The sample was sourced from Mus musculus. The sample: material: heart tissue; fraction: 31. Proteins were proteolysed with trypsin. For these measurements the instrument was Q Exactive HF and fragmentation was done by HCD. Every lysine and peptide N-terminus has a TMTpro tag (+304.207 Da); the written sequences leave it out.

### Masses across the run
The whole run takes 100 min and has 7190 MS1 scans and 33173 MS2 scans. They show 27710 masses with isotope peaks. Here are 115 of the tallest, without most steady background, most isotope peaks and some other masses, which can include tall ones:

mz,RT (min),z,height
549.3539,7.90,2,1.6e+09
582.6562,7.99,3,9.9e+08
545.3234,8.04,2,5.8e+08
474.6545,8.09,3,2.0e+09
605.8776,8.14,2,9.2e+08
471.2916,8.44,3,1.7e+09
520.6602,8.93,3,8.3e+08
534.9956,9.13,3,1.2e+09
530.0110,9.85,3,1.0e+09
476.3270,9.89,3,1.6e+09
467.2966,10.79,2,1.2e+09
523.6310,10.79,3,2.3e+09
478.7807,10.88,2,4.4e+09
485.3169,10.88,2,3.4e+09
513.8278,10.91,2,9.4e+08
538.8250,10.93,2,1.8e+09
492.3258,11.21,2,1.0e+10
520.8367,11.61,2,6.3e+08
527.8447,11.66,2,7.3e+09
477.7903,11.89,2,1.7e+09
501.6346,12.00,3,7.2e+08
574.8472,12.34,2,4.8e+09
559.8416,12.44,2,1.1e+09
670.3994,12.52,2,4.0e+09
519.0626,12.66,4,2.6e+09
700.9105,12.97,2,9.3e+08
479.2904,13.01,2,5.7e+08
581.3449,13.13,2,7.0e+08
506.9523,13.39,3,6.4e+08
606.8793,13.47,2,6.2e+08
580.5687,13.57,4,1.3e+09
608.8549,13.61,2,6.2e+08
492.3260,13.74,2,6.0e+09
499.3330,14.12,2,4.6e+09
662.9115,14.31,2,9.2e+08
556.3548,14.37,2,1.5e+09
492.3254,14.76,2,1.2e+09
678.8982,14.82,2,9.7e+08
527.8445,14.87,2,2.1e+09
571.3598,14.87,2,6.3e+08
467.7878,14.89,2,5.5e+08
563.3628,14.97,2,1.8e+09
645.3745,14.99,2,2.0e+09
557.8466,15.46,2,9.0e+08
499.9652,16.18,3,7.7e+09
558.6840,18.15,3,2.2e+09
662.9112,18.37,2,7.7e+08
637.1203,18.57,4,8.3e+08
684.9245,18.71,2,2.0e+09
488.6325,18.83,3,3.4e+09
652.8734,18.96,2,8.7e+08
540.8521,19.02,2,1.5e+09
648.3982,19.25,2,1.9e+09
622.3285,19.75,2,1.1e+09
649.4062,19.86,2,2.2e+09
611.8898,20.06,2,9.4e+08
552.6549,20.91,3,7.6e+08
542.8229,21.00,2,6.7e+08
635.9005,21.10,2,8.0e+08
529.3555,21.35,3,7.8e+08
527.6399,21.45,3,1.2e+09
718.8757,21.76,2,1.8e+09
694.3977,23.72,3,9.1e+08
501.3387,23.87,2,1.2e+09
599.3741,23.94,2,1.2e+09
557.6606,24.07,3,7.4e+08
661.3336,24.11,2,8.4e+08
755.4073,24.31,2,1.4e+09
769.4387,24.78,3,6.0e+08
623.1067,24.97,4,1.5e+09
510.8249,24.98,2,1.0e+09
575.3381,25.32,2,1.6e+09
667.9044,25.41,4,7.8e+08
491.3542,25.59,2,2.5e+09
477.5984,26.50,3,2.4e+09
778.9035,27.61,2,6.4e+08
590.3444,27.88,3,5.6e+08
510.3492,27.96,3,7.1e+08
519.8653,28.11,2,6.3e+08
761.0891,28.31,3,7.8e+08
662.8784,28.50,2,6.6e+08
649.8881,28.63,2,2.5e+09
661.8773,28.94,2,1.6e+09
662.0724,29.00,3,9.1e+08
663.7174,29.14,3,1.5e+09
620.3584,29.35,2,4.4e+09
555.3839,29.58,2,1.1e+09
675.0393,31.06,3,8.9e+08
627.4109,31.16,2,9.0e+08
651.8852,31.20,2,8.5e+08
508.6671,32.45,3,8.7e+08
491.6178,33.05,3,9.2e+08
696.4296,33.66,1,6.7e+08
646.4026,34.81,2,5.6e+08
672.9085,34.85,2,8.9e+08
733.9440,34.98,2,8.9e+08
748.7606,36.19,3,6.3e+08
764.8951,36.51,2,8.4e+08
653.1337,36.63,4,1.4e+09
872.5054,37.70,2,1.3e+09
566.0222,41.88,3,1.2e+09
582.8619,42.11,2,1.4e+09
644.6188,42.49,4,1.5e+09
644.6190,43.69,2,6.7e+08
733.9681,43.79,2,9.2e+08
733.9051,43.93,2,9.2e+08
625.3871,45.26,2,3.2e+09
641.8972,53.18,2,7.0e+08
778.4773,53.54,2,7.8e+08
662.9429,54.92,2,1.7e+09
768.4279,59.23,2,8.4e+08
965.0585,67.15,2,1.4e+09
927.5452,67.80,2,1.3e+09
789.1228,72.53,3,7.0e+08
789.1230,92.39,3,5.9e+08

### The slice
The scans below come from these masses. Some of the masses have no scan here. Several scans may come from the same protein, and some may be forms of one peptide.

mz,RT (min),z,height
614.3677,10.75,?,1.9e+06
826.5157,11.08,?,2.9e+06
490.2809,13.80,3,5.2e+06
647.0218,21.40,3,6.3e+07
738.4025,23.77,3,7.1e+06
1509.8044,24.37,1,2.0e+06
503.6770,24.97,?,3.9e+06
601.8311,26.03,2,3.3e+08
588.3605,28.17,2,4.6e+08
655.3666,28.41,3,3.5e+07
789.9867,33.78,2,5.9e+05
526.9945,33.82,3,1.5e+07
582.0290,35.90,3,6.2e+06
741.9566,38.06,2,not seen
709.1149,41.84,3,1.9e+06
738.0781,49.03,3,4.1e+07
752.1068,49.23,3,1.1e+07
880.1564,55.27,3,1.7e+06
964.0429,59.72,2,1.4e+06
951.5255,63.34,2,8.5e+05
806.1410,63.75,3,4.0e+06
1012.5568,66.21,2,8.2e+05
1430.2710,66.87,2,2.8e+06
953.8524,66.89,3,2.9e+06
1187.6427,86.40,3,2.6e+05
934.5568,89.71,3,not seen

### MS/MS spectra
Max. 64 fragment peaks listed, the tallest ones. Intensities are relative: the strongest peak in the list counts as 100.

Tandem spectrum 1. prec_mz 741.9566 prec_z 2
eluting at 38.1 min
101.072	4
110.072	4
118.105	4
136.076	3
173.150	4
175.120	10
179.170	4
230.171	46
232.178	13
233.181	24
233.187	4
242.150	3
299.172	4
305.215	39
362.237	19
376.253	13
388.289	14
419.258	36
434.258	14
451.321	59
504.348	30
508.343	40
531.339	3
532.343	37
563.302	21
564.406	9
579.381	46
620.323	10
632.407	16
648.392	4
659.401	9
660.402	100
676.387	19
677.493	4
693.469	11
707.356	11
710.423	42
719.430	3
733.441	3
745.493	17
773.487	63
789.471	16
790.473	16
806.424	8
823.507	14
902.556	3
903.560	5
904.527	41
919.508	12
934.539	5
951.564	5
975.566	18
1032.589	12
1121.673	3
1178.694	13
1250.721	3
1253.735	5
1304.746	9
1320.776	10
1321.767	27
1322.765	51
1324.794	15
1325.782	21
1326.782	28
Fragment assignments: immonium Q = 101.072, IQ internal = 242.150, GIQ internal = 299.172, cleaved tag = 305.215, b1 = 362.237, b2 = 419.258, y1 = 451.321, a3 = 504.348, y2 = 508.343, b3 = 532.343, y3 = 579.381, a4 = 632.407, b4 = 660.402, y4 = 710.423, precursor-NH3 2+ = 733.441, a5 = 745.493, b5 = 773.487, y5 = 823.507, b6 = 904.527, y6-NH3 = 934.539, y6 = 951.564, b7 = 975.566, b8 = 1032.589, y8 = 1121.673
Sequences that fit:
1) GGIQIMAGK: 99%
Source protein: Titin (Ttn, A2ASS6)

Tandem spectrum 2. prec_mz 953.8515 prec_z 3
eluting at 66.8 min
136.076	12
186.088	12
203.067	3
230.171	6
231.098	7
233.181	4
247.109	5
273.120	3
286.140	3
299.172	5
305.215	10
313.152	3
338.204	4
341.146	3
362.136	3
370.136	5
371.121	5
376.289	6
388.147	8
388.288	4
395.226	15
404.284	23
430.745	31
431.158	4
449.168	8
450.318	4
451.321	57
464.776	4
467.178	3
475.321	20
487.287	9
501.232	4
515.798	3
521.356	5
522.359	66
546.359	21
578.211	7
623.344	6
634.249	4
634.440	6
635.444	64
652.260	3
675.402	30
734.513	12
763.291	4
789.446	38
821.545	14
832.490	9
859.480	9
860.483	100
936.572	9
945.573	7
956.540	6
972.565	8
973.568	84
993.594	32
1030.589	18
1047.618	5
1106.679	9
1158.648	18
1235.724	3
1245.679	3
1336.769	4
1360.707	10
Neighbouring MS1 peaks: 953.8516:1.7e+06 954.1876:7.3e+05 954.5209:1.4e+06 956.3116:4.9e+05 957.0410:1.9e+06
Fragment assignments: immonium Y = 136.076, NA internal = 186.088, SD internal = 203.067, TE internal = 231.098, GQS internal = 273.120, IGD internal = 286.140, NAI internal = 299.172, cleaved tag = 305.215, a1 = 376.289, GQSD internal = 388.147, b1 = 404.284, y1 = 451.321, SDYT internal = 467.178, b2 = 475.321, y2 = 522.359, b3 = 546.359, y3 = 635.444, b4 = 675.402, y4 = 734.513, b5 = 789.446, y5 = 821.545, a6 = 832.490, b6 = 860.483, y6 = 936.572, a7 = 945.573, b7-NH3 = 956.540, b7 = 973.568, y7 = 993.594, b8 = 1030.589, y8 = 1106.679, b9 = 1158.648, y9 = 1235.724, b10 = 1245.679, y10 = 1336.769, b11 = 1360.707
Sequences that fit:
1) VAAENAIGQSDYTEIGDSVLAK: 99%
Source protein: Titin (Ttn, A2ASS6)

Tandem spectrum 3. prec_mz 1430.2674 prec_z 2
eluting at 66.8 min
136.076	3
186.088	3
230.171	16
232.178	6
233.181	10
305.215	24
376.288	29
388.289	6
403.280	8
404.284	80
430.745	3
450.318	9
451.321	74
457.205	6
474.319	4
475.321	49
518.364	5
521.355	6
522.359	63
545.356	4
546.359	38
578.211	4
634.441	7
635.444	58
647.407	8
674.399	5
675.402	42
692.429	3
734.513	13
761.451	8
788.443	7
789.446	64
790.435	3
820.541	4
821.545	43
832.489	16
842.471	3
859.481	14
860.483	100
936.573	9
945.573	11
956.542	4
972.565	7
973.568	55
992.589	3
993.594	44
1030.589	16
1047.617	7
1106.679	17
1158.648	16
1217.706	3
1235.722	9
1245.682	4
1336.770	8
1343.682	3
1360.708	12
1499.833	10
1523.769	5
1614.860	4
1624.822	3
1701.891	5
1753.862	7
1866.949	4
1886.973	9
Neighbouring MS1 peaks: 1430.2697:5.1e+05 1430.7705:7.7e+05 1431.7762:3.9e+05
The same neutral mass as scan 2, in a different charge state and at about the same time. Shared peaks include scan 2's y3, y4, y5, y6, y7, y8, y9 and y10.
Fragment assignments: immonium Y = 136.076, NA internal = 186.088, cleaved tag = 305.215, a1 = 376.288, b1 = 404.284, y1 = 451.321, b2 = 475.321, a3 = 518.364, y2 = 522.359, b3 = 546.359, y3 = 635.444, a4 = 647.407, b4 = 675.402, y4 = 734.513, a5 = 761.451, b5 = 789.446, y5 = 821.545, a6 = 832.489, b6-H2O = 842.471, b6 = 860.483, y6 = 936.573, a7 = 945.573, b7-NH3 = 956.542, b7 = 973.568, y7 = 993.594, b8 = 1030.589, y8 = 1106.679, b9 = 1158.648, y9-H2O = 1217.706, y9 = 1235.722, b10 = 1245.682, y10 = 1336.770, b11-NH3 = 1343.682, b11 = 1360.708, y11 = 1499.833, b12 = 1523.769, y12 = 1614.860, b13 = 1624.822, y13 = 1701.891, b14 = 1753.862, b15 = 1866.949, y15 = 1886.973
Sequences that fit:
1) VAAENAIGQSDYTEIGDSVLAK: 99%
Source protein: Titin (Ttn, A2ASS6)

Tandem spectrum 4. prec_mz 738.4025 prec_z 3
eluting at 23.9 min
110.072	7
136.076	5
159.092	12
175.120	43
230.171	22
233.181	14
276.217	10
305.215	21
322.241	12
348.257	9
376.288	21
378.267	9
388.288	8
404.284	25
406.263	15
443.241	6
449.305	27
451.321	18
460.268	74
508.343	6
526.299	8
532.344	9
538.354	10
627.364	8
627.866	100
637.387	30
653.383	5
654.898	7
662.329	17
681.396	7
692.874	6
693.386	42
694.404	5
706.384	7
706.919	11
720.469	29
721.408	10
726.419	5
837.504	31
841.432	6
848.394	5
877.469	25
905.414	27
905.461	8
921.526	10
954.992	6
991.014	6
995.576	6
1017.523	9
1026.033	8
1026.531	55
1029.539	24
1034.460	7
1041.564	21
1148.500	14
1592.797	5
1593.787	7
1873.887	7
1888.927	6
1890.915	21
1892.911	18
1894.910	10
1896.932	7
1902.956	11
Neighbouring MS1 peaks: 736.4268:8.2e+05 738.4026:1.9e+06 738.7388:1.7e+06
Fragment assignments: immonium W = 159.092, y1 = 175.120, cleaved tag = 305.215, a1 = 376.288, b1 = 404.284, y3-NH3 = 443.241, y3 = 460.268, b2 = 532.344, b6 2+ = 654.898, y5 = 662.329, y12 2+ = 841.432, y7 = 848.394, b11 2+ = 877.469, y8 = 905.414, y13 2+ = 905.461, y9 = 1034.460, y10 = 1148.500
Sequences that fit:
1) VQTKNEGGESDWVR: 99%
Source protein: Titin (Ttn, A2ASS6)

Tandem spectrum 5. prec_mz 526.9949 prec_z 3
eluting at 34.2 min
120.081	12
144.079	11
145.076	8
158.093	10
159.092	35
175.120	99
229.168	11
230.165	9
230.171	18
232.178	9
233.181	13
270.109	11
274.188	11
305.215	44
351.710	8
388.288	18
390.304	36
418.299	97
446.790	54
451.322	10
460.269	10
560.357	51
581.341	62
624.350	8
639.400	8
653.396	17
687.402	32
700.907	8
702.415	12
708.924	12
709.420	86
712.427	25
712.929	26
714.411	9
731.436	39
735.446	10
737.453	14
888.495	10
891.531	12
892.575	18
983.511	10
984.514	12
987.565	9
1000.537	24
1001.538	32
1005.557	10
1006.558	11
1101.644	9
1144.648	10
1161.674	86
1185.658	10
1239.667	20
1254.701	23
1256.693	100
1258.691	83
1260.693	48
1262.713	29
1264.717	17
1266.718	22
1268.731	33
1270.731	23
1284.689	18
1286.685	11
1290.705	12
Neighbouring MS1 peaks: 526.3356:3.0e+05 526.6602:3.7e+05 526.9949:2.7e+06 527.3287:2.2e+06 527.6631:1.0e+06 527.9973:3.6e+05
Fragment assignments: y1-NH3 = 158.093, immonium W = 159.092, y1 = 175.120, PGD internal = 270.109, y2 = 274.188, cleaved tag = 305.215, a1 = 390.304, b1 = 418.299, y4 2+ = 446.790, y3 = 460.269, b5 2+ = 560.357, y7 2+ = 581.341, b6 2+ = 653.396, b4 = 687.402, PGDK internal = 702.415, PGDKW internal = 888.495, y4 = 892.575, PGDKWV internal = 987.565, y7-NH3 = 1144.648, y7 = 1161.674
Sequences that fit:
1) LPGDKWVR: 99%
Source protein: Titin (Ttn, A2ASS6)

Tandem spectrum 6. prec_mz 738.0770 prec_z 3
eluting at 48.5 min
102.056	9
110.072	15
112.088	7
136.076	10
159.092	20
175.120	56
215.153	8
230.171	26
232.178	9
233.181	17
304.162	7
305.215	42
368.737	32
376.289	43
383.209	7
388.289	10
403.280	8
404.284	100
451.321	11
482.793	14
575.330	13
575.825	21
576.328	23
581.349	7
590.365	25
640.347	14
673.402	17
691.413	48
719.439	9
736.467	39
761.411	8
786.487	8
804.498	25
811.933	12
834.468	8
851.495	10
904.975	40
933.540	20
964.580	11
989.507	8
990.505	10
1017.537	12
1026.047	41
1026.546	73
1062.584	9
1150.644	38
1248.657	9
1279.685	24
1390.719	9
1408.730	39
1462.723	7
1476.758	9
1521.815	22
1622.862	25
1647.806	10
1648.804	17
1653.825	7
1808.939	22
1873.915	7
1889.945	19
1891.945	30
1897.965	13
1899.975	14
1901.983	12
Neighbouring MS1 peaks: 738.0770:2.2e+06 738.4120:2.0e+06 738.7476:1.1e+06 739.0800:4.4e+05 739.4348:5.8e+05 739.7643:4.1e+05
Fragment assignments: immonium E = 102.056, immonium R-NH3 = 112.088, immonium W = 159.092, y1 = 175.120, y2 = 304.162, cleaved tag = 305.215, y3 2+ = 368.737, a1 = 376.289, b1 = 404.284, y5 2+ = 482.793, y7 2+ = 575.825, y7 2+ isotope = 576.328, b2 = 590.365, y8 2+ = 640.347, b3-H2O = 673.402, b3 = 691.413, y3-NH3 = 719.439, y3 = 736.467, y10 2+ = 761.411, b4-H2O = 786.487, b4 = 804.498, y11 2+ = 811.933, y4-NH3 = 834.468, y4 = 851.495, y12 2+ = 904.975, b5 = 933.540, y5 = 964.580, b6 = 1062.584, y7 = 1150.644, b8 = 1248.657, y8 = 1279.685, y9-H2O = 1390.719, y9 = 1408.730, b10 = 1476.758, y10 = 1521.815, y11 = 1622.862, y12 = 1808.939
Sequences that fit:
1) VWTIEEGELDKER: 99%
Source protein: Titin (Ttn, A2ASS6)

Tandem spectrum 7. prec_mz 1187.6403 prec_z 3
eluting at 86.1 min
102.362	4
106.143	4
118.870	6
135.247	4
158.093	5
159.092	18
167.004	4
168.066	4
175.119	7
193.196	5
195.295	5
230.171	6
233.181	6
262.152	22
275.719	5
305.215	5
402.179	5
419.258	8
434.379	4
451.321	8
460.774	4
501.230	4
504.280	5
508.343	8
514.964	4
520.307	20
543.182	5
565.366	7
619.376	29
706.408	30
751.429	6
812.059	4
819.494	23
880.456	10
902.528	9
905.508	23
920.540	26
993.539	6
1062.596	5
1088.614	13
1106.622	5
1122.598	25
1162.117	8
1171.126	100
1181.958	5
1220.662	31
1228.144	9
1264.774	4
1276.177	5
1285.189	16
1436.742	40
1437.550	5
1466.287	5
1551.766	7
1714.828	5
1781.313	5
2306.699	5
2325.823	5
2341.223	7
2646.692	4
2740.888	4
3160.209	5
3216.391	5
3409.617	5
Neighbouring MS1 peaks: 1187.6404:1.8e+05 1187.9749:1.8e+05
Fragment assignments: y1-NH3 = 158.093, immonium W = 159.092, y1 = 175.119, y2 = 262.152, cleaved tag = 305.215, TWN internal = 402.179, b1 = 419.258, y4 = 504.280, b2 = 520.307, b3 = 619.376, b4 = 706.408, b5 = 819.494, y7 = 880.456, b6-H2O = 902.528, PPKYD internal = 905.508, b6 = 920.540, y8 = 993.539, b7-H2O = 1088.614, b7 = 1106.622, y17 2+ = 1122.598, y18-H2O 2+ = 1162.117, y18 2+ = 1171.126, precursor-NH3 3+ = 1181.958, b8 = 1220.662, b17 2+ = 1228.144, b18-NH3 2+ = 1276.177, y13 = 1436.742, y14 = 1551.766, y15 = 1714.828, y18 = 2341.223
Sequences that fit:
1) NTVSLTWNPPKYDGGSEIINYVLESR: 99%
Source protein: Titin (Ttn, A2ASS6)

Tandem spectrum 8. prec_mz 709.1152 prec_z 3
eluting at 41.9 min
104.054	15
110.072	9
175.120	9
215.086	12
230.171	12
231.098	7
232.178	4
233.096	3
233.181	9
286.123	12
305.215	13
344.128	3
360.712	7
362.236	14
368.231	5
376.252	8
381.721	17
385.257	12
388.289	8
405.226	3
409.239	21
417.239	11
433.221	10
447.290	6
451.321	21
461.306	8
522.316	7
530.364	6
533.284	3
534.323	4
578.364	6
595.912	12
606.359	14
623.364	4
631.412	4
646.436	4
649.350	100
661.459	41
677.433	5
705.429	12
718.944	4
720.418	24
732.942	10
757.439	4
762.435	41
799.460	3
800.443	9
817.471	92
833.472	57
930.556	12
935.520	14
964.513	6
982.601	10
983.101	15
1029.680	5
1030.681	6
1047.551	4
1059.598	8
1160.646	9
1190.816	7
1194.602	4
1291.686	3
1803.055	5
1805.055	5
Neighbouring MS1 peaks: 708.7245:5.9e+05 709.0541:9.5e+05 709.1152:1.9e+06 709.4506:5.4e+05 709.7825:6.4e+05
Fragment assignments: cleaved tag = 305.215, b1 = 362.236, y1 = 451.321, a3 = 578.364, y5 2+ = 595.912, b3 = 606.359, y6 2+ = 646.436, y3 = 661.459, a4 = 677.433, b4 = 705.429, b8 2+ = 732.942, b6 = 935.520, y5 = 1190.816
Sequences that fit:
1) GPFVETPKPIK: 99%
Source protein: Titin (Ttn, A2ASS6)
Likely co-fragmented peptide: AASDIAMTELPPTHPIR, 3+, precursor 708.72. Ions: y1 = 175.120, y3 = 385.257, b2 = 447.290, y4 = 522.316, b3 = 534.323, y5 = 623.364, b4 = 649.350, y6 = 720.418, b5 = 762.435, y7 = 817.471, b6 = 833.472, y8 = 930.556, b7 = 964.513, y9 = 1059.598, y10 = 1160.646, b9 = 1194.602, y11 = 1291.686

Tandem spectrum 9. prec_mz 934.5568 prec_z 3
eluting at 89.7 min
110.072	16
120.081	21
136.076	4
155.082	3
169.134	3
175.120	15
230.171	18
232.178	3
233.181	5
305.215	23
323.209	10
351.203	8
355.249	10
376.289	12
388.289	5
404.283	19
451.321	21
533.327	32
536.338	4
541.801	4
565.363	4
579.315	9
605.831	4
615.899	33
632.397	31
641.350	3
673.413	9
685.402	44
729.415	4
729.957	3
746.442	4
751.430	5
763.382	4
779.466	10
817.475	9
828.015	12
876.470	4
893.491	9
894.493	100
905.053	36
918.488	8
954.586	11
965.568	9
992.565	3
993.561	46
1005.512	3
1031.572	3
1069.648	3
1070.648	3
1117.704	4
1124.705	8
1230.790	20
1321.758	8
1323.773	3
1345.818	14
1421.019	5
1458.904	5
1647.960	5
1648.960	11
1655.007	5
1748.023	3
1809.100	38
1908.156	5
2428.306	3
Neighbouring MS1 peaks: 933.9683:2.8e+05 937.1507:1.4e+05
Fragment assignments: immonium F = 120.081, PG internal = 155.082, y1 = 175.120, cleaved tag = 305.215, VPGP internal = 351.203, a1 = 376.289, b1 = 404.283, b2 = 533.327, PGPVLD internal = 579.315, y8 2+ = 615.899, b3 = 632.397, y9 2+ = 673.413, y6 = 685.402, y10 2+ = 729.957, b4 = 779.466, y12 2+ = 828.015, b5 = 894.493, y14 2+ = 905.053, y15 2+ = 954.586, a6 = 965.568, b6 = 993.561, y7 = 1117.704, y8 = 1230.790, y9 = 1345.818, y10 = 1458.904, y14 = 1809.100, y15 = 1908.156
Sequences that fit:
1) VEVFDVPGPVLDLKPVVTNR: 99%
Source protein: Titin (Ttn, A2ASS6)

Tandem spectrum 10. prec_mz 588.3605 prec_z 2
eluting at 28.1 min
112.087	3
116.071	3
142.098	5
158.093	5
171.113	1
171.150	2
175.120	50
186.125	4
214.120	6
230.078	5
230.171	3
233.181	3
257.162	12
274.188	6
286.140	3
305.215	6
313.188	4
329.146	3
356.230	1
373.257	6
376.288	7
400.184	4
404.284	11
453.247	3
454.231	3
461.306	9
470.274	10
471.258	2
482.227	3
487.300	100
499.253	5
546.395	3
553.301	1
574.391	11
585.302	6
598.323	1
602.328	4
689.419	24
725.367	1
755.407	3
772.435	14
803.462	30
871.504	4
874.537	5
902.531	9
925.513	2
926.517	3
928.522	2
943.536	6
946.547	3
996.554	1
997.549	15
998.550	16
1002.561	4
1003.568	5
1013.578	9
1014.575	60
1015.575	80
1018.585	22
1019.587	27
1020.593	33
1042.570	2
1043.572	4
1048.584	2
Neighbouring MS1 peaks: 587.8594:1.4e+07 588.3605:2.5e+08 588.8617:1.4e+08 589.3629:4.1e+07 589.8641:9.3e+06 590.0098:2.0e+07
Fragment assignments: immonium R-NH3 = 112.087, y1-NH3 = 158.093, GI internal = 171.113, y1 = 175.120, NV-CO internal = 186.125, NV internal = 214.120, DN internal = 230.078, y2-NH3 = 257.162, y2 = 274.188, GID internal = 286.140, cleaved tag = 305.215, NVV internal = 313.188, DNV internal = 329.146, y3-NH3 = 356.230, y3 = 373.257, a1 = 376.288, GIDN internal = 400.184, b1 = 404.284, b2 = 461.306, y4-NH3 = 470.274, y4 = 487.300, a3 = 546.395, b3 = 574.391, y5-NH3 = 585.302, y5 = 602.328, b4 = 689.419, y7-NH3 = 755.407, y7 = 772.435, b5 = 803.462, a6 = 874.537, b6 = 902.531
Sequences that fit:
1) VGIDNVVR: 99%
Source protein: Titin (Ttn, A2ASS6)

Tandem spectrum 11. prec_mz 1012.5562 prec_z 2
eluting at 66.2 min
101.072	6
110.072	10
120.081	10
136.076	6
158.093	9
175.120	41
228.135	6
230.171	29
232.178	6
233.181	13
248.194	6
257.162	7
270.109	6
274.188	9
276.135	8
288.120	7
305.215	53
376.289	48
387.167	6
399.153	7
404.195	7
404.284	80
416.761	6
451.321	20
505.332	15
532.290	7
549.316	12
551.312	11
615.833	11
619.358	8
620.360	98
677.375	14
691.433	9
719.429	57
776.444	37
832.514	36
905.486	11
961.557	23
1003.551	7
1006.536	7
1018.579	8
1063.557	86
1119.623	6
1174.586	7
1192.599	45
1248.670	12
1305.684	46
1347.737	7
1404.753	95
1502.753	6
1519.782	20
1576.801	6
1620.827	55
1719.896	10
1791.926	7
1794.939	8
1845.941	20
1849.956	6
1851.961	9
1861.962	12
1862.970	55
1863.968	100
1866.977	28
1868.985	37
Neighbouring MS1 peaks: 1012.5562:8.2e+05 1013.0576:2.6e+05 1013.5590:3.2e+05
Fragment assignments: immonium Q = 101.072, immonium F = 120.081, y1-NH3 = 158.093, y1 = 175.120, VQ internal = 228.135, y2-NH3 = 257.162, EGT-H2O internal = 270.109, y2 = 274.188, QF internal = 276.135, EGT internal = 288.120, cleaved tag = 305.215, a1 = 376.289, QFQ internal = 404.195, b1 = 404.284, b2 = 505.332, y4 = 549.316, b3 = 620.360, y5 = 677.375, a4 = 691.433, b4 = 719.429, y6 = 776.444, b5 = 832.514, y7 = 905.486, b6 = 961.557, precursor-H2O 2+ = 1003.551, y8 = 1006.536, b7 = 1018.579, y9 = 1063.557, b8 = 1119.623, y10-H2O = 1174.586, y10 = 1192.599, b9 = 1248.670, y11 = 1305.684, b10 = 1347.737, y12 = 1404.753, y13-NH3 = 1502.753, y13 = 1519.782, y14 = 1620.827
Sequences that fit:
1) VTDVIEGTEVQFQVR: 99%
Source protein: Titin (Ttn, A2ASS6)

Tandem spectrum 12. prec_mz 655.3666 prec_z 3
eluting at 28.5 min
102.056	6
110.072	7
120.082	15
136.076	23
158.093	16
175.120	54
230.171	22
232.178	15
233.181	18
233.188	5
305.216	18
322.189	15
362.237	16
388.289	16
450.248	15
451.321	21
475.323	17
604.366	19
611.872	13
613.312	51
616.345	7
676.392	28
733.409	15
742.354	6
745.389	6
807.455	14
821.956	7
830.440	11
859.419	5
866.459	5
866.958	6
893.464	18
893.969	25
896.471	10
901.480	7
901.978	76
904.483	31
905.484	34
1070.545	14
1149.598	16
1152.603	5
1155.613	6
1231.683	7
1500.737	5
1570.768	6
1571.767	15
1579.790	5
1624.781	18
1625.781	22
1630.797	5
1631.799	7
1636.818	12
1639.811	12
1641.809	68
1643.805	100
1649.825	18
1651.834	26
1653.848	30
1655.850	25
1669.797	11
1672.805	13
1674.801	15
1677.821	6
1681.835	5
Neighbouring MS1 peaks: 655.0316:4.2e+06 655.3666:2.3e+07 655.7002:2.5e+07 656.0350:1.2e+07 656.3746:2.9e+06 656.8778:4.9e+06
Fragment assignments: immonium E = 102.056, immonium F = 120.082, immonium Y = 136.076, y1-NH3 = 158.093, y1 = 175.120, cleaved tag = 305.216, y2 = 322.189, b1 = 362.237, y3 = 450.248, b2 = 475.323, b3 = 604.366, b6 2+ = 611.872, y4 = 613.312, y7 2+ = 616.345, b7 2+ = 676.392, b4 = 733.409, y5 = 742.354, y9 2+ = 745.389, b9 2+ = 821.956, y7 = 1231.683
Sequences that fit:
1) GLEEGKEYQFR: 99%
Source protein: Titin (Ttn, A2ASS6)

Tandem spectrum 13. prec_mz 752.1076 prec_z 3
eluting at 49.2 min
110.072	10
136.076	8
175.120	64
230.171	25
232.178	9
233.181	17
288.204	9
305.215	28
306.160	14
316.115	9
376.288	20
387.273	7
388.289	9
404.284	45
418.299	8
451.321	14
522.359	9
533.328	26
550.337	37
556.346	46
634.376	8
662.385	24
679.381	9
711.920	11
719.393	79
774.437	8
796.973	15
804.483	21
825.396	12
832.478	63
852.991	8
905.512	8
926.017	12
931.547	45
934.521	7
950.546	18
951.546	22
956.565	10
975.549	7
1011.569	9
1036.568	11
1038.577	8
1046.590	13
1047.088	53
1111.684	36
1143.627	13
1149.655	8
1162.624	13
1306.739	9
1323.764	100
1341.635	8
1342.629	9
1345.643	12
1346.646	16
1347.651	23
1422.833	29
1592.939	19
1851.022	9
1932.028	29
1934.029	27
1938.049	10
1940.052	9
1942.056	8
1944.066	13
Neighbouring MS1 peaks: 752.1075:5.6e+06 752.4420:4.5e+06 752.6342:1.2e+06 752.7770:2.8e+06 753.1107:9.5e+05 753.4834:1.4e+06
Fragment assignments: immonium Y = 136.076, y1 = 175.120, y2 = 288.204, cleaved tag = 305.215, EEG internal = 316.115, a1 = 376.288, y3 = 387.273, b1 = 404.284, b2 = 533.328, y4 = 550.337, y6 2+ = 556.346, a3 = 634.376, y8 2+ = 662.385, y5 = 679.381, y9 2+ = 711.920, b4 = 719.393, PDKE internal = 774.437, y11 2+ = 796.973, a5 = 804.483, b5 = 832.478, b10 2+ = 852.991, y13 2+ = 926.017, b6 = 931.547, b11 2+ = 934.521, b12-NH3 2+ = 975.549, PDKEYV internal = 1036.568, y6 = 1111.684, b8 = 1143.627, y8-NH3 = 1306.739, y8 = 1323.764, y9 = 1422.833, y11 = 1592.939, y13 = 1851.022
Sequences that fit:
1) VEEGIVPDKEYVLR: 99%
Source protein: Titin (Ttn, A2ASS6)

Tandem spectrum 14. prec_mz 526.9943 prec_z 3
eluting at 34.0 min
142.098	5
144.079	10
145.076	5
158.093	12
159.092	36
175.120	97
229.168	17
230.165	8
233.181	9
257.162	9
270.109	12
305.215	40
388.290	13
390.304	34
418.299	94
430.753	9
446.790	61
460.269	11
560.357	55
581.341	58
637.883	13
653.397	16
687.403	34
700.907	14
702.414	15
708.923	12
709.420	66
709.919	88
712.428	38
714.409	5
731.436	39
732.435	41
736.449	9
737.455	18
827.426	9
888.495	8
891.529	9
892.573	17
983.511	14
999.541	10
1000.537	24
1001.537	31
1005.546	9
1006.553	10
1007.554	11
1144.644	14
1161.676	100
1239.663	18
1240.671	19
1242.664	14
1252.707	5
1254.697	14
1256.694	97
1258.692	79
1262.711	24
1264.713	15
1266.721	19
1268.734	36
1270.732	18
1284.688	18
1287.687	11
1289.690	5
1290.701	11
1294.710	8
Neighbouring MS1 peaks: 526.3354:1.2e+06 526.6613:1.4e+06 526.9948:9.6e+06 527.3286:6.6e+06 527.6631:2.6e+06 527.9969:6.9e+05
Same precursor as scan 5 and at about the same time. Recurring here: scan 5's b5 2+, b6 2+, y1, y3, y4, y4 2+, y7 and y7 2+.
Fragment assignments: y1-NH3 = 158.093, immonium W = 159.092, y1 = 175.120, y2-NH3 = 257.162, PGD internal = 270.109, cleaved tag = 305.215, a1 = 390.304, b1 = 418.299, y4 2+ = 446.790, y3 = 460.269, b5 2+ = 560.357, y7 2+ = 581.341, b6 2+ = 653.397, b4 = 687.403, PGDK internal = 702.414, PGDKW internal = 888.495, y4 = 892.573, y7-NH3 = 1144.644, y7 = 1161.676
Sequences that fit:
1) LPGDKWVR: 98%
Source protein: Titin (Ttn, A2ASS6)

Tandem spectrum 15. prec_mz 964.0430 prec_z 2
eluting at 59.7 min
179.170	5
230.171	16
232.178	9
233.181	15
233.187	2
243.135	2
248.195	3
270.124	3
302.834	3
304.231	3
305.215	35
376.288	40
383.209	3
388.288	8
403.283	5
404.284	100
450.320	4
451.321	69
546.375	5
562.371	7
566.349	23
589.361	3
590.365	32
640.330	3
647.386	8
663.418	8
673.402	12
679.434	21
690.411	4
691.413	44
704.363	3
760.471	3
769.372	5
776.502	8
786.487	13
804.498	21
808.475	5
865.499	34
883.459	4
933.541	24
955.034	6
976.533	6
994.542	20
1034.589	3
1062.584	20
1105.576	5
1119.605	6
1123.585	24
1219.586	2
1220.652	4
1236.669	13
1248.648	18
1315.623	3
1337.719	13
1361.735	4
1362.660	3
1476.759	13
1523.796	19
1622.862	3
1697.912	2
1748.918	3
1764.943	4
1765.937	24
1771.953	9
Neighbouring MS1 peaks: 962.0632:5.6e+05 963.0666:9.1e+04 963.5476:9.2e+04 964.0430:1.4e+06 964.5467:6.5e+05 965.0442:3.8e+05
Relative to scan 6, the neutral mass is about 285.14 Da lighter. Recurring here: scan 6's b1, b2, b3, b4, b5, b6, b8 and b10. Moved by the same mass: scan 6's y3 to 451.321 (y1 here), y4 to 566.349 (y2 here), y5 to 679.434 (y3 here), y7 to 865.499 (y5 here), y8 to 994.542 (y6 here).
Fragment assignments: IE internal = 243.135, cleaved tag = 305.215, a1 = 376.288, b1 = 404.284, y1 = 451.321, a2 = 562.371, y2 = 566.349, b2 = 590.365, a3 = 663.418, b3-H2O = 673.402, y3 = 679.434, b3 = 691.413, a4 = 776.502, b4-H2O = 786.487, b4 = 804.498, y4 = 808.475, y5 = 865.499, b5 = 933.541, precursor-H2O 2+ = 955.034, y6-H2O = 976.533, y6 = 994.542, a6 = 1034.589, b6 = 1062.584, y7-H2O = 1105.576, b7 = 1119.605, y7 = 1123.585, a8 = 1220.652, y8 = 1236.669, b8 = 1248.648, y9 = 1337.719, b9 = 1361.735, b10 = 1476.759, y10 = 1523.796
Sequences that fit:
1) VWTIEEGELDK: 99%
Source protein: Titin (Ttn, A2ASS6)

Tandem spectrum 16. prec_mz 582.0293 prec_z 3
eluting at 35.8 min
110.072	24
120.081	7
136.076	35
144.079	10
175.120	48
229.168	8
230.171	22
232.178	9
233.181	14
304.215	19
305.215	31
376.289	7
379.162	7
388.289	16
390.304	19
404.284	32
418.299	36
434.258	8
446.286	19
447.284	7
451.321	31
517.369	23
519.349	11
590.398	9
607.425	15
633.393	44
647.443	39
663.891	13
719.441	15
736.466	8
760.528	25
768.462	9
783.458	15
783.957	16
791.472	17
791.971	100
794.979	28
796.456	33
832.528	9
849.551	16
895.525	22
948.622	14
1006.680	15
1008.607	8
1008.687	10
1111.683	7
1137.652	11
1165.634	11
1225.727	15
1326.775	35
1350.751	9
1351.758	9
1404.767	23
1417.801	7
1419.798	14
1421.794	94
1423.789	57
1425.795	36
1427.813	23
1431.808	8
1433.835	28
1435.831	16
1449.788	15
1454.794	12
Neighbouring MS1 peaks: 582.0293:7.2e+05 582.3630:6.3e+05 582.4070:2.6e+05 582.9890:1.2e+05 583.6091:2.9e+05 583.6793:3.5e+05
Fragment assignments: immonium Y = 136.076, y1 = 175.120, y2 2+ = 304.215, cleaved tag = 305.215, TNY internal = 379.162, a1 = 390.304, b1 = 418.299, b2 = 519.349, y2-NH3 = 590.398, y2 = 607.425, b3 = 633.393, y8 2+ = 663.891, y3-NH3 = 719.441, y3 = 736.466, a4 = 768.462, b4 = 796.456, y4-NH3 = 832.528, y4 = 849.551, b5 = 895.525, y5 = 948.622, b6 = 1008.607, y6 = 1111.683, b7 = 1137.652, y7 = 1225.727, y8 = 1326.775
Sequences that fit:
1) ITNYVIEKR: 50%
2) ITNYVLEKR: 50%
I/L variants: identical fragment masses.
Source protein: Titin (Ttn, A2ASS6)

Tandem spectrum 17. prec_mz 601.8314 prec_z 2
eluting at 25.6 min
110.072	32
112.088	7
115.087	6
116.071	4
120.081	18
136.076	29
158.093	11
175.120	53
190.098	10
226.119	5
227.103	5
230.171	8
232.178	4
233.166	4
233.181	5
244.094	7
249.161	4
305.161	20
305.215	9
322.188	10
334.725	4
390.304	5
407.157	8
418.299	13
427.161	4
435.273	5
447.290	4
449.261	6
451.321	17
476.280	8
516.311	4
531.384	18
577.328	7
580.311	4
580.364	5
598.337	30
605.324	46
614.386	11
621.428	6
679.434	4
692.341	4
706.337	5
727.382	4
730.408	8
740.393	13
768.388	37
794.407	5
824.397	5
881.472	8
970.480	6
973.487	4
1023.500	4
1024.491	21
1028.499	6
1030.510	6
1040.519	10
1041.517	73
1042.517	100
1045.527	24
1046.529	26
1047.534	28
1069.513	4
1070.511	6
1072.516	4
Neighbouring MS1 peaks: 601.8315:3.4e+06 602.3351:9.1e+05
Fragment assignments: immonium R-NH3 = 112.088, immonium F = 120.081, immonium Y = 136.076, y1-NH3 = 158.093, y1 = 175.120, y2-NH3 = 305.161, cleaved tag = 305.215, y2 = 322.188, NEY internal = 407.157, y3 = 435.273, b2 = 476.280, a3 = 577.328, y4 = 598.337, b3 = 605.324, y5 = 727.382, a4 = 740.393, b4 = 768.388, y6-NH3 = 824.397, b5 = 881.472
Sequences that fit:
1) GNEYIFR: 50%
2) GNEYLFR: 50%
I/L variants: identical fragment masses.
Source protein: Titin (Ttn, A2ASS6)

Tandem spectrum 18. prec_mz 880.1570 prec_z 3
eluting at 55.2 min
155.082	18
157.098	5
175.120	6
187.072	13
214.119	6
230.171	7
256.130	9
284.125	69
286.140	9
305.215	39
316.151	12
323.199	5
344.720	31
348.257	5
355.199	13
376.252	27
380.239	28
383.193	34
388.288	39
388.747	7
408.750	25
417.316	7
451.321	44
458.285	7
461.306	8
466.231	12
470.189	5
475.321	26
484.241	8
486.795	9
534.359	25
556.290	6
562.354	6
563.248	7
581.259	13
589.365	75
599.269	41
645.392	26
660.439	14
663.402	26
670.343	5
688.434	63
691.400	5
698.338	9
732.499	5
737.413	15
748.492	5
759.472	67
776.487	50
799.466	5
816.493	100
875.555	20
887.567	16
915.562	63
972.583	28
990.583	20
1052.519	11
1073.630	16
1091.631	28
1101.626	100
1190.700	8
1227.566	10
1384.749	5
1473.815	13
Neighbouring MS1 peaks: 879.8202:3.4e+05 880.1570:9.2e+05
Fragment assignments: PG internal = 155.082, GV internal = 157.098, GE internal = 187.072, VN internal = 214.119, GEP internal = 284.125, VGE internal = 286.140, cleaved tag = 305.215, VTD internal = 316.151, a1 = 348.257, y3-H2O 2+ = 355.199, b1 = 376.252, VGEP internal = 383.193, y1 = 451.321, b2 = 475.321, PGEVT internal = 484.241, y2-CH4SO = 534.359, b3 = 589.365, PGEVTD internal = 599.269, a4 = 660.439, y3-CH4SO = 663.402, b4 = 688.434, b5 = 759.472, y4-CH4SO = 776.487, b6-NH3 = 799.466, b6 = 816.493, y5-CH4SO = 875.555, a7 = 887.567, b7 = 915.562, b8 = 972.583, y6-CH4SO = 990.583, a9 = 1073.630, y7-CH4SO = 1091.631, b9 = 1101.626, y8-CH4SO = 1190.700, b12 = 1384.749, y11-CH4SO = 1473.815
Sequences that fit:
1) AVNVAGVGEPGEVTDVIEM[Oxidation]K: 90%
Source protein: Titin (Ttn, A2ASS6)

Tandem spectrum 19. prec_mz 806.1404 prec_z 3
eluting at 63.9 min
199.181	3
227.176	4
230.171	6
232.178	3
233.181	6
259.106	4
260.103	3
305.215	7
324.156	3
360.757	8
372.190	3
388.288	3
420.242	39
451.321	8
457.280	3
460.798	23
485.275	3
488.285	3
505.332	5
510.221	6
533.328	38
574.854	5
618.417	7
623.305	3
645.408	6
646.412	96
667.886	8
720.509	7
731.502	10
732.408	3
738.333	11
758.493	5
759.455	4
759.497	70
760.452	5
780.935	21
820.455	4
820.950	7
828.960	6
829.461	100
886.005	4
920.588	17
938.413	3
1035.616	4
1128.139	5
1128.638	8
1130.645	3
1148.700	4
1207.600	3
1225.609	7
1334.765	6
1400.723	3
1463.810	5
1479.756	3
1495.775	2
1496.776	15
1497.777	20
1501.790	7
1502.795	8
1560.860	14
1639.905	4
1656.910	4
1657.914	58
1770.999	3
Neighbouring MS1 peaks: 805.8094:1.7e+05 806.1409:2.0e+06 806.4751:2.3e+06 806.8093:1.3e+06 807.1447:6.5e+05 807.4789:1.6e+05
Fragment assignments: IL-CO internal = 199.181, IL internal = 227.176, cleaved tag = 305.215, PPE internal = 324.156, y3 2+ = 360.757, b1 = 420.242, y1 = 451.321, y5 2+ = 460.798, a2 = 505.332, PPEGE internal = 510.221, b2 = 533.328, y7 2+ = 574.854, a3 = 618.417, PPEGEL internal = 623.305, b3 = 646.412, y9 2+ = 667.886, y3 = 720.509, a4 = 731.502, y10 2+ = 732.408, b4 = 759.497, y11 2+ = 780.935, y12-H2O 2+ = 820.455, y12-NH3 2+ = 820.950, y12 2+ = 829.461, y13 2+ = 886.005, y5 = 920.588, y6 = 1035.616, y7 = 1148.700, y9 = 1334.765, y10 = 1463.810, y11 = 1560.860, y12-H2O = 1639.905, y12 = 1657.914, y13 = 1770.999
Sequences that fit:
1) DILIPPEGELDAELRK: 99%
Source protein: Titin (Ttn, A2ASS6)

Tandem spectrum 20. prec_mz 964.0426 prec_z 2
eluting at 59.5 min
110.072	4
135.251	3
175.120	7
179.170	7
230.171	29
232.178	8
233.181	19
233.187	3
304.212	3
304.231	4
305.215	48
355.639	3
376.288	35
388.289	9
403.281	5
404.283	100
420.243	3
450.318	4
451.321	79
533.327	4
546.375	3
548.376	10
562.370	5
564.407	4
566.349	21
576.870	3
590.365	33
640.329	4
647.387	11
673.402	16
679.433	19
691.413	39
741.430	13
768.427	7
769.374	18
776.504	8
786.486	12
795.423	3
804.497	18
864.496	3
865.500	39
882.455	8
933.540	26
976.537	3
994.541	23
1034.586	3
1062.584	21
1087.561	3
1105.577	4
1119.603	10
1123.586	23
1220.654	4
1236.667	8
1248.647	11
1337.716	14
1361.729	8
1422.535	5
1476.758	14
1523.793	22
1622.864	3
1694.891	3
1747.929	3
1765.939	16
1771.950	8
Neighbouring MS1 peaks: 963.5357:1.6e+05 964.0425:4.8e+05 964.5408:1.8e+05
Same precursor as scan 15 and at about the same time. Shared peaks include that scan's y2, y3, y5, y6, y7, y8, y9 and y10.
Fragment assignments: cleaved tag = 305.215, a1 = 376.288, b1 = 404.283, y1 = 451.321, a2 = 562.370, y2 = 566.349, b2 = 590.365, b3-H2O = 673.402, y3 = 679.433, b3 = 691.413, a4 = 776.504, b4-H2O = 786.486, b4 = 804.497, y5 = 865.500, b5 = 933.540, y6-H2O = 976.537, y6 = 994.541, a6 = 1034.586, b6 = 1062.584, y7-H2O = 1105.577, b7 = 1119.603, y7 = 1123.586, a8 = 1220.654, y8 = 1236.667, b8 = 1248.647, y9 = 1337.716, b9 = 1361.729, b10 = 1476.758, y10 = 1523.793
Sequences that fit:
1) VWTIEEGELDK: 99%
Source protein: Titin (Ttn, A2ASS6)

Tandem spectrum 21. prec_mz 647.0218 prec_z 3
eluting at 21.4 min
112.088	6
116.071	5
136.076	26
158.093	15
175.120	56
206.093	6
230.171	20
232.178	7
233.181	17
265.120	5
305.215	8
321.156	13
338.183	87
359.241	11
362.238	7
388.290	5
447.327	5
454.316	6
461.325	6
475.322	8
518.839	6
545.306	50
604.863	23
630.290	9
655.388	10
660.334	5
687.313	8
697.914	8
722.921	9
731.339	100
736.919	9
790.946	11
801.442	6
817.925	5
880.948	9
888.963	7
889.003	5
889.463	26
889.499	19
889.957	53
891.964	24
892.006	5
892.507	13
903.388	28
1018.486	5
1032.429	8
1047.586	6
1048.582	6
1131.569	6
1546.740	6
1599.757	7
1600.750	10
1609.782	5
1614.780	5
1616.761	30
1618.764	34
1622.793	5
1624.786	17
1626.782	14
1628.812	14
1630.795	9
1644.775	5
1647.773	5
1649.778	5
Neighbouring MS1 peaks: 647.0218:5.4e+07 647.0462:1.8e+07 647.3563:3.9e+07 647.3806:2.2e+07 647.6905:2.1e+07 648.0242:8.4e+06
Fragment assignments: immonium R-NH3 = 112.088, immonium Y = 136.076, y1-NH3 = 158.093, y1 = 175.120, TY internal = 265.120, cleaved tag = 305.215, y2-NH3 = 321.156, y2 = 338.183, b1 = 362.238, a2 = 447.327, b3 2+ = 454.316, b2 = 475.322, b4 2+ = 518.839, b6 2+ = 604.863, y4 = 630.290, b7 2+ = 655.388, y5 = 731.339, b8 2+ = 736.919, b9 2+ = 801.442, y7 = 903.388, y8 = 1032.429
Sequences that fit:
1) GLKEGDTYEYR: 99%
Source protein: Titin (Ttn, A2ASS6)

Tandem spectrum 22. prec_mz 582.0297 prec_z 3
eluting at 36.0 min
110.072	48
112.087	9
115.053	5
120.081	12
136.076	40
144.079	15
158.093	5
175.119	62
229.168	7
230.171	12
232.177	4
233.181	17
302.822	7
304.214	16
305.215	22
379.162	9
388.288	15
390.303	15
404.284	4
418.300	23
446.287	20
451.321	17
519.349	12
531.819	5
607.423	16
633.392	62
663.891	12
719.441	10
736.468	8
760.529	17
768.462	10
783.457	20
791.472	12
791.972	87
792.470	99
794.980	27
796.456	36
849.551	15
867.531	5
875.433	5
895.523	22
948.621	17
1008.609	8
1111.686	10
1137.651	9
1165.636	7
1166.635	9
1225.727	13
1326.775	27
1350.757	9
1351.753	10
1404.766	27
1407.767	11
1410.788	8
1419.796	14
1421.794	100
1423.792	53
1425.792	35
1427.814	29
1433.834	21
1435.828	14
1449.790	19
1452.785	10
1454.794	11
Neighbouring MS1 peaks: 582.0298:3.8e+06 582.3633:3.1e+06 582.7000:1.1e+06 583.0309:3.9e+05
Fragment assignments: immonium R-NH3 = 112.087, immonium Y = 136.076, y1-NH3 = 158.093, y1 = 175.119, y2 2+ = 304.214, cleaved tag = 305.215, TNY internal = 379.162, a1 = 390.303, b1 = 418.300, b2 = 519.349, y2 = 607.423, b3 = 633.392, y8 2+ = 663.891, y3-NH3 = 719.441, y3 = 736.468, a4 = 768.462, b4 = 796.456, y4 = 849.551, a5 = 867.531, b5 = 895.523, y5 = 948.621, b6 = 1008.609, y6 = 1111.686, b7 = 1137.651, y7 = 1225.727, y8 = 1326.775
Sequences that fit:
1) ITNYVIEKR: 50%
2) ITNYVLEKR: 50%
I/L variants: identical fragment masses.
Source protein: Titin (Ttn, A2ASS6)

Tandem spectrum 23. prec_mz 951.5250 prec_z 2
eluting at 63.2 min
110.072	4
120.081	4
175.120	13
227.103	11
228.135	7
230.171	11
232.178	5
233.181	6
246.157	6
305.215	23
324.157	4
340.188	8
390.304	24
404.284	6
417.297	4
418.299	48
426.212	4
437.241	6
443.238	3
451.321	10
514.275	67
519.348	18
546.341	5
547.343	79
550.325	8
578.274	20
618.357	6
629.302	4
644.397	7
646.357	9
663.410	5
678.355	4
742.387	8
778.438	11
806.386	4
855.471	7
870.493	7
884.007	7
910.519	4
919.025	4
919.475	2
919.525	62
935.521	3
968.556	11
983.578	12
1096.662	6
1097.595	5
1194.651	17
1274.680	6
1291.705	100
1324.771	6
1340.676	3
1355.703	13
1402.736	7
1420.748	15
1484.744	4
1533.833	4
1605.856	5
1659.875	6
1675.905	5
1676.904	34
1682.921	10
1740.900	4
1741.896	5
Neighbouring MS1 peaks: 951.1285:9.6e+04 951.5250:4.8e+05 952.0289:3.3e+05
Fragment assignments: y1 = 175.120, y2 = 246.157, cleaved tag = 305.215, EPP internal = 324.157, PEL internal = 340.188, a1 = 390.304, b1 = 418.299, PPEL internal = 437.241, y4-CH4SO = 443.238, y5-CH4SO = 514.275, a2 = 519.348, b2 = 547.343, PPELI internal = 550.325, y5 = 578.274, y6-CH4SO = 629.302, b3 = 644.397, y12-CH4SO 2+ = 646.357, PPELIL internal = 663.410, y12 2+ = 678.355, y7-CH4SO = 742.387, y7 = 806.386, y8-CH4SO = 855.471, b5 = 870.493, y8 = 919.475, precursor-CH4SO 2+ = 919.525, y9-CH4SO = 968.556, b6 = 983.578, b7 = 1096.662, y10-CH4SO = 1097.595, y11-CH4SO = 1194.651, y12-CH4SO = 1291.705, b9 = 1324.771, y12 = 1355.703, y13-CH4SO = 1420.748, y13 = 1484.744
Sequences that fit:
1) LEPPELILDANM[Oxidation]AR: 99%
Source protein: Titin (Ttn, A2ASS6)

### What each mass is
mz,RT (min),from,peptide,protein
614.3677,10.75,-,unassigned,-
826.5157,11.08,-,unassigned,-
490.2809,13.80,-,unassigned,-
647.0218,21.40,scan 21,GLKEGDTYEYR,Ttn
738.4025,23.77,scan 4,VQTKNEGGESDWVR,Ttn
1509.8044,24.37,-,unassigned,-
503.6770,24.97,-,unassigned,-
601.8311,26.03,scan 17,GNEYIFR (I or L uncertain),Ttn
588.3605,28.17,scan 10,VGIDNVVR,Ttn
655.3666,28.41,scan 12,GLEEGKEYQFR,Ttn
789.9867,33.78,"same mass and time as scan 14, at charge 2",LPGDKWVR,Ttn
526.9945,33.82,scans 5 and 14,LPGDKWVR,Ttn
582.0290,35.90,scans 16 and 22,ITNYVIEKR (I or L uncertain),Ttn
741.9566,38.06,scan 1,GGIQIMAGK,Ttn
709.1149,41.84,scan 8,GPFVETPKPIK,Ttn
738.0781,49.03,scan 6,VWTIEEGELDKER,Ttn
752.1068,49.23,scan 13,VEEGIVPDKEYVLR,Ttn
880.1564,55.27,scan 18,AVNVAGVGEPGEVTDVIEM[Oxidation]K,Ttn
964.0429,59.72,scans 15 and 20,VWTIEEGELDK,Ttn
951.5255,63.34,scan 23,LEPPELILDANM[Oxidation]AR,Ttn
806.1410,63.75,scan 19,DILIPPEGELDAELRK,Ttn
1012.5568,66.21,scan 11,VTDVIEGTEVQFQVR,Ttn
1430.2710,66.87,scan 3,VAAENAIGQSDYTEIGDSVLAK,Ttn
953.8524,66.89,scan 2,VAAENAIGQSDYTEIGDSVLAK,Ttn
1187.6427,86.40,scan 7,NTVSLTWNPPKYDGGSEIINYVLESR,Ttn
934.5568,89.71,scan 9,VEVFDVPGPVLDLKPVVTNR,Ttn

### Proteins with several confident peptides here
- Scans 1, 2, 3, 4, 5, 6, 7, 8, 9, 10, 11, 12, 13, 14, 15, 16, 17, 18, 19, 20, 21, 22 and 23: 19 peptides of Titin (Ttn, A2ASS6). These scans cover residues 15946-15967, 16034-16048, 16135-16148, 16432-16442, 16901-16909, 16926-16938, 16980-16999, 18038-18046, 18286-18305, 18520-18545, 18569-18579, 19002-19015, 19181-19191, 19964-19977, 20152-20158, 20432-20439, 21020-21027 and 21475-21490 of its 35213 residues.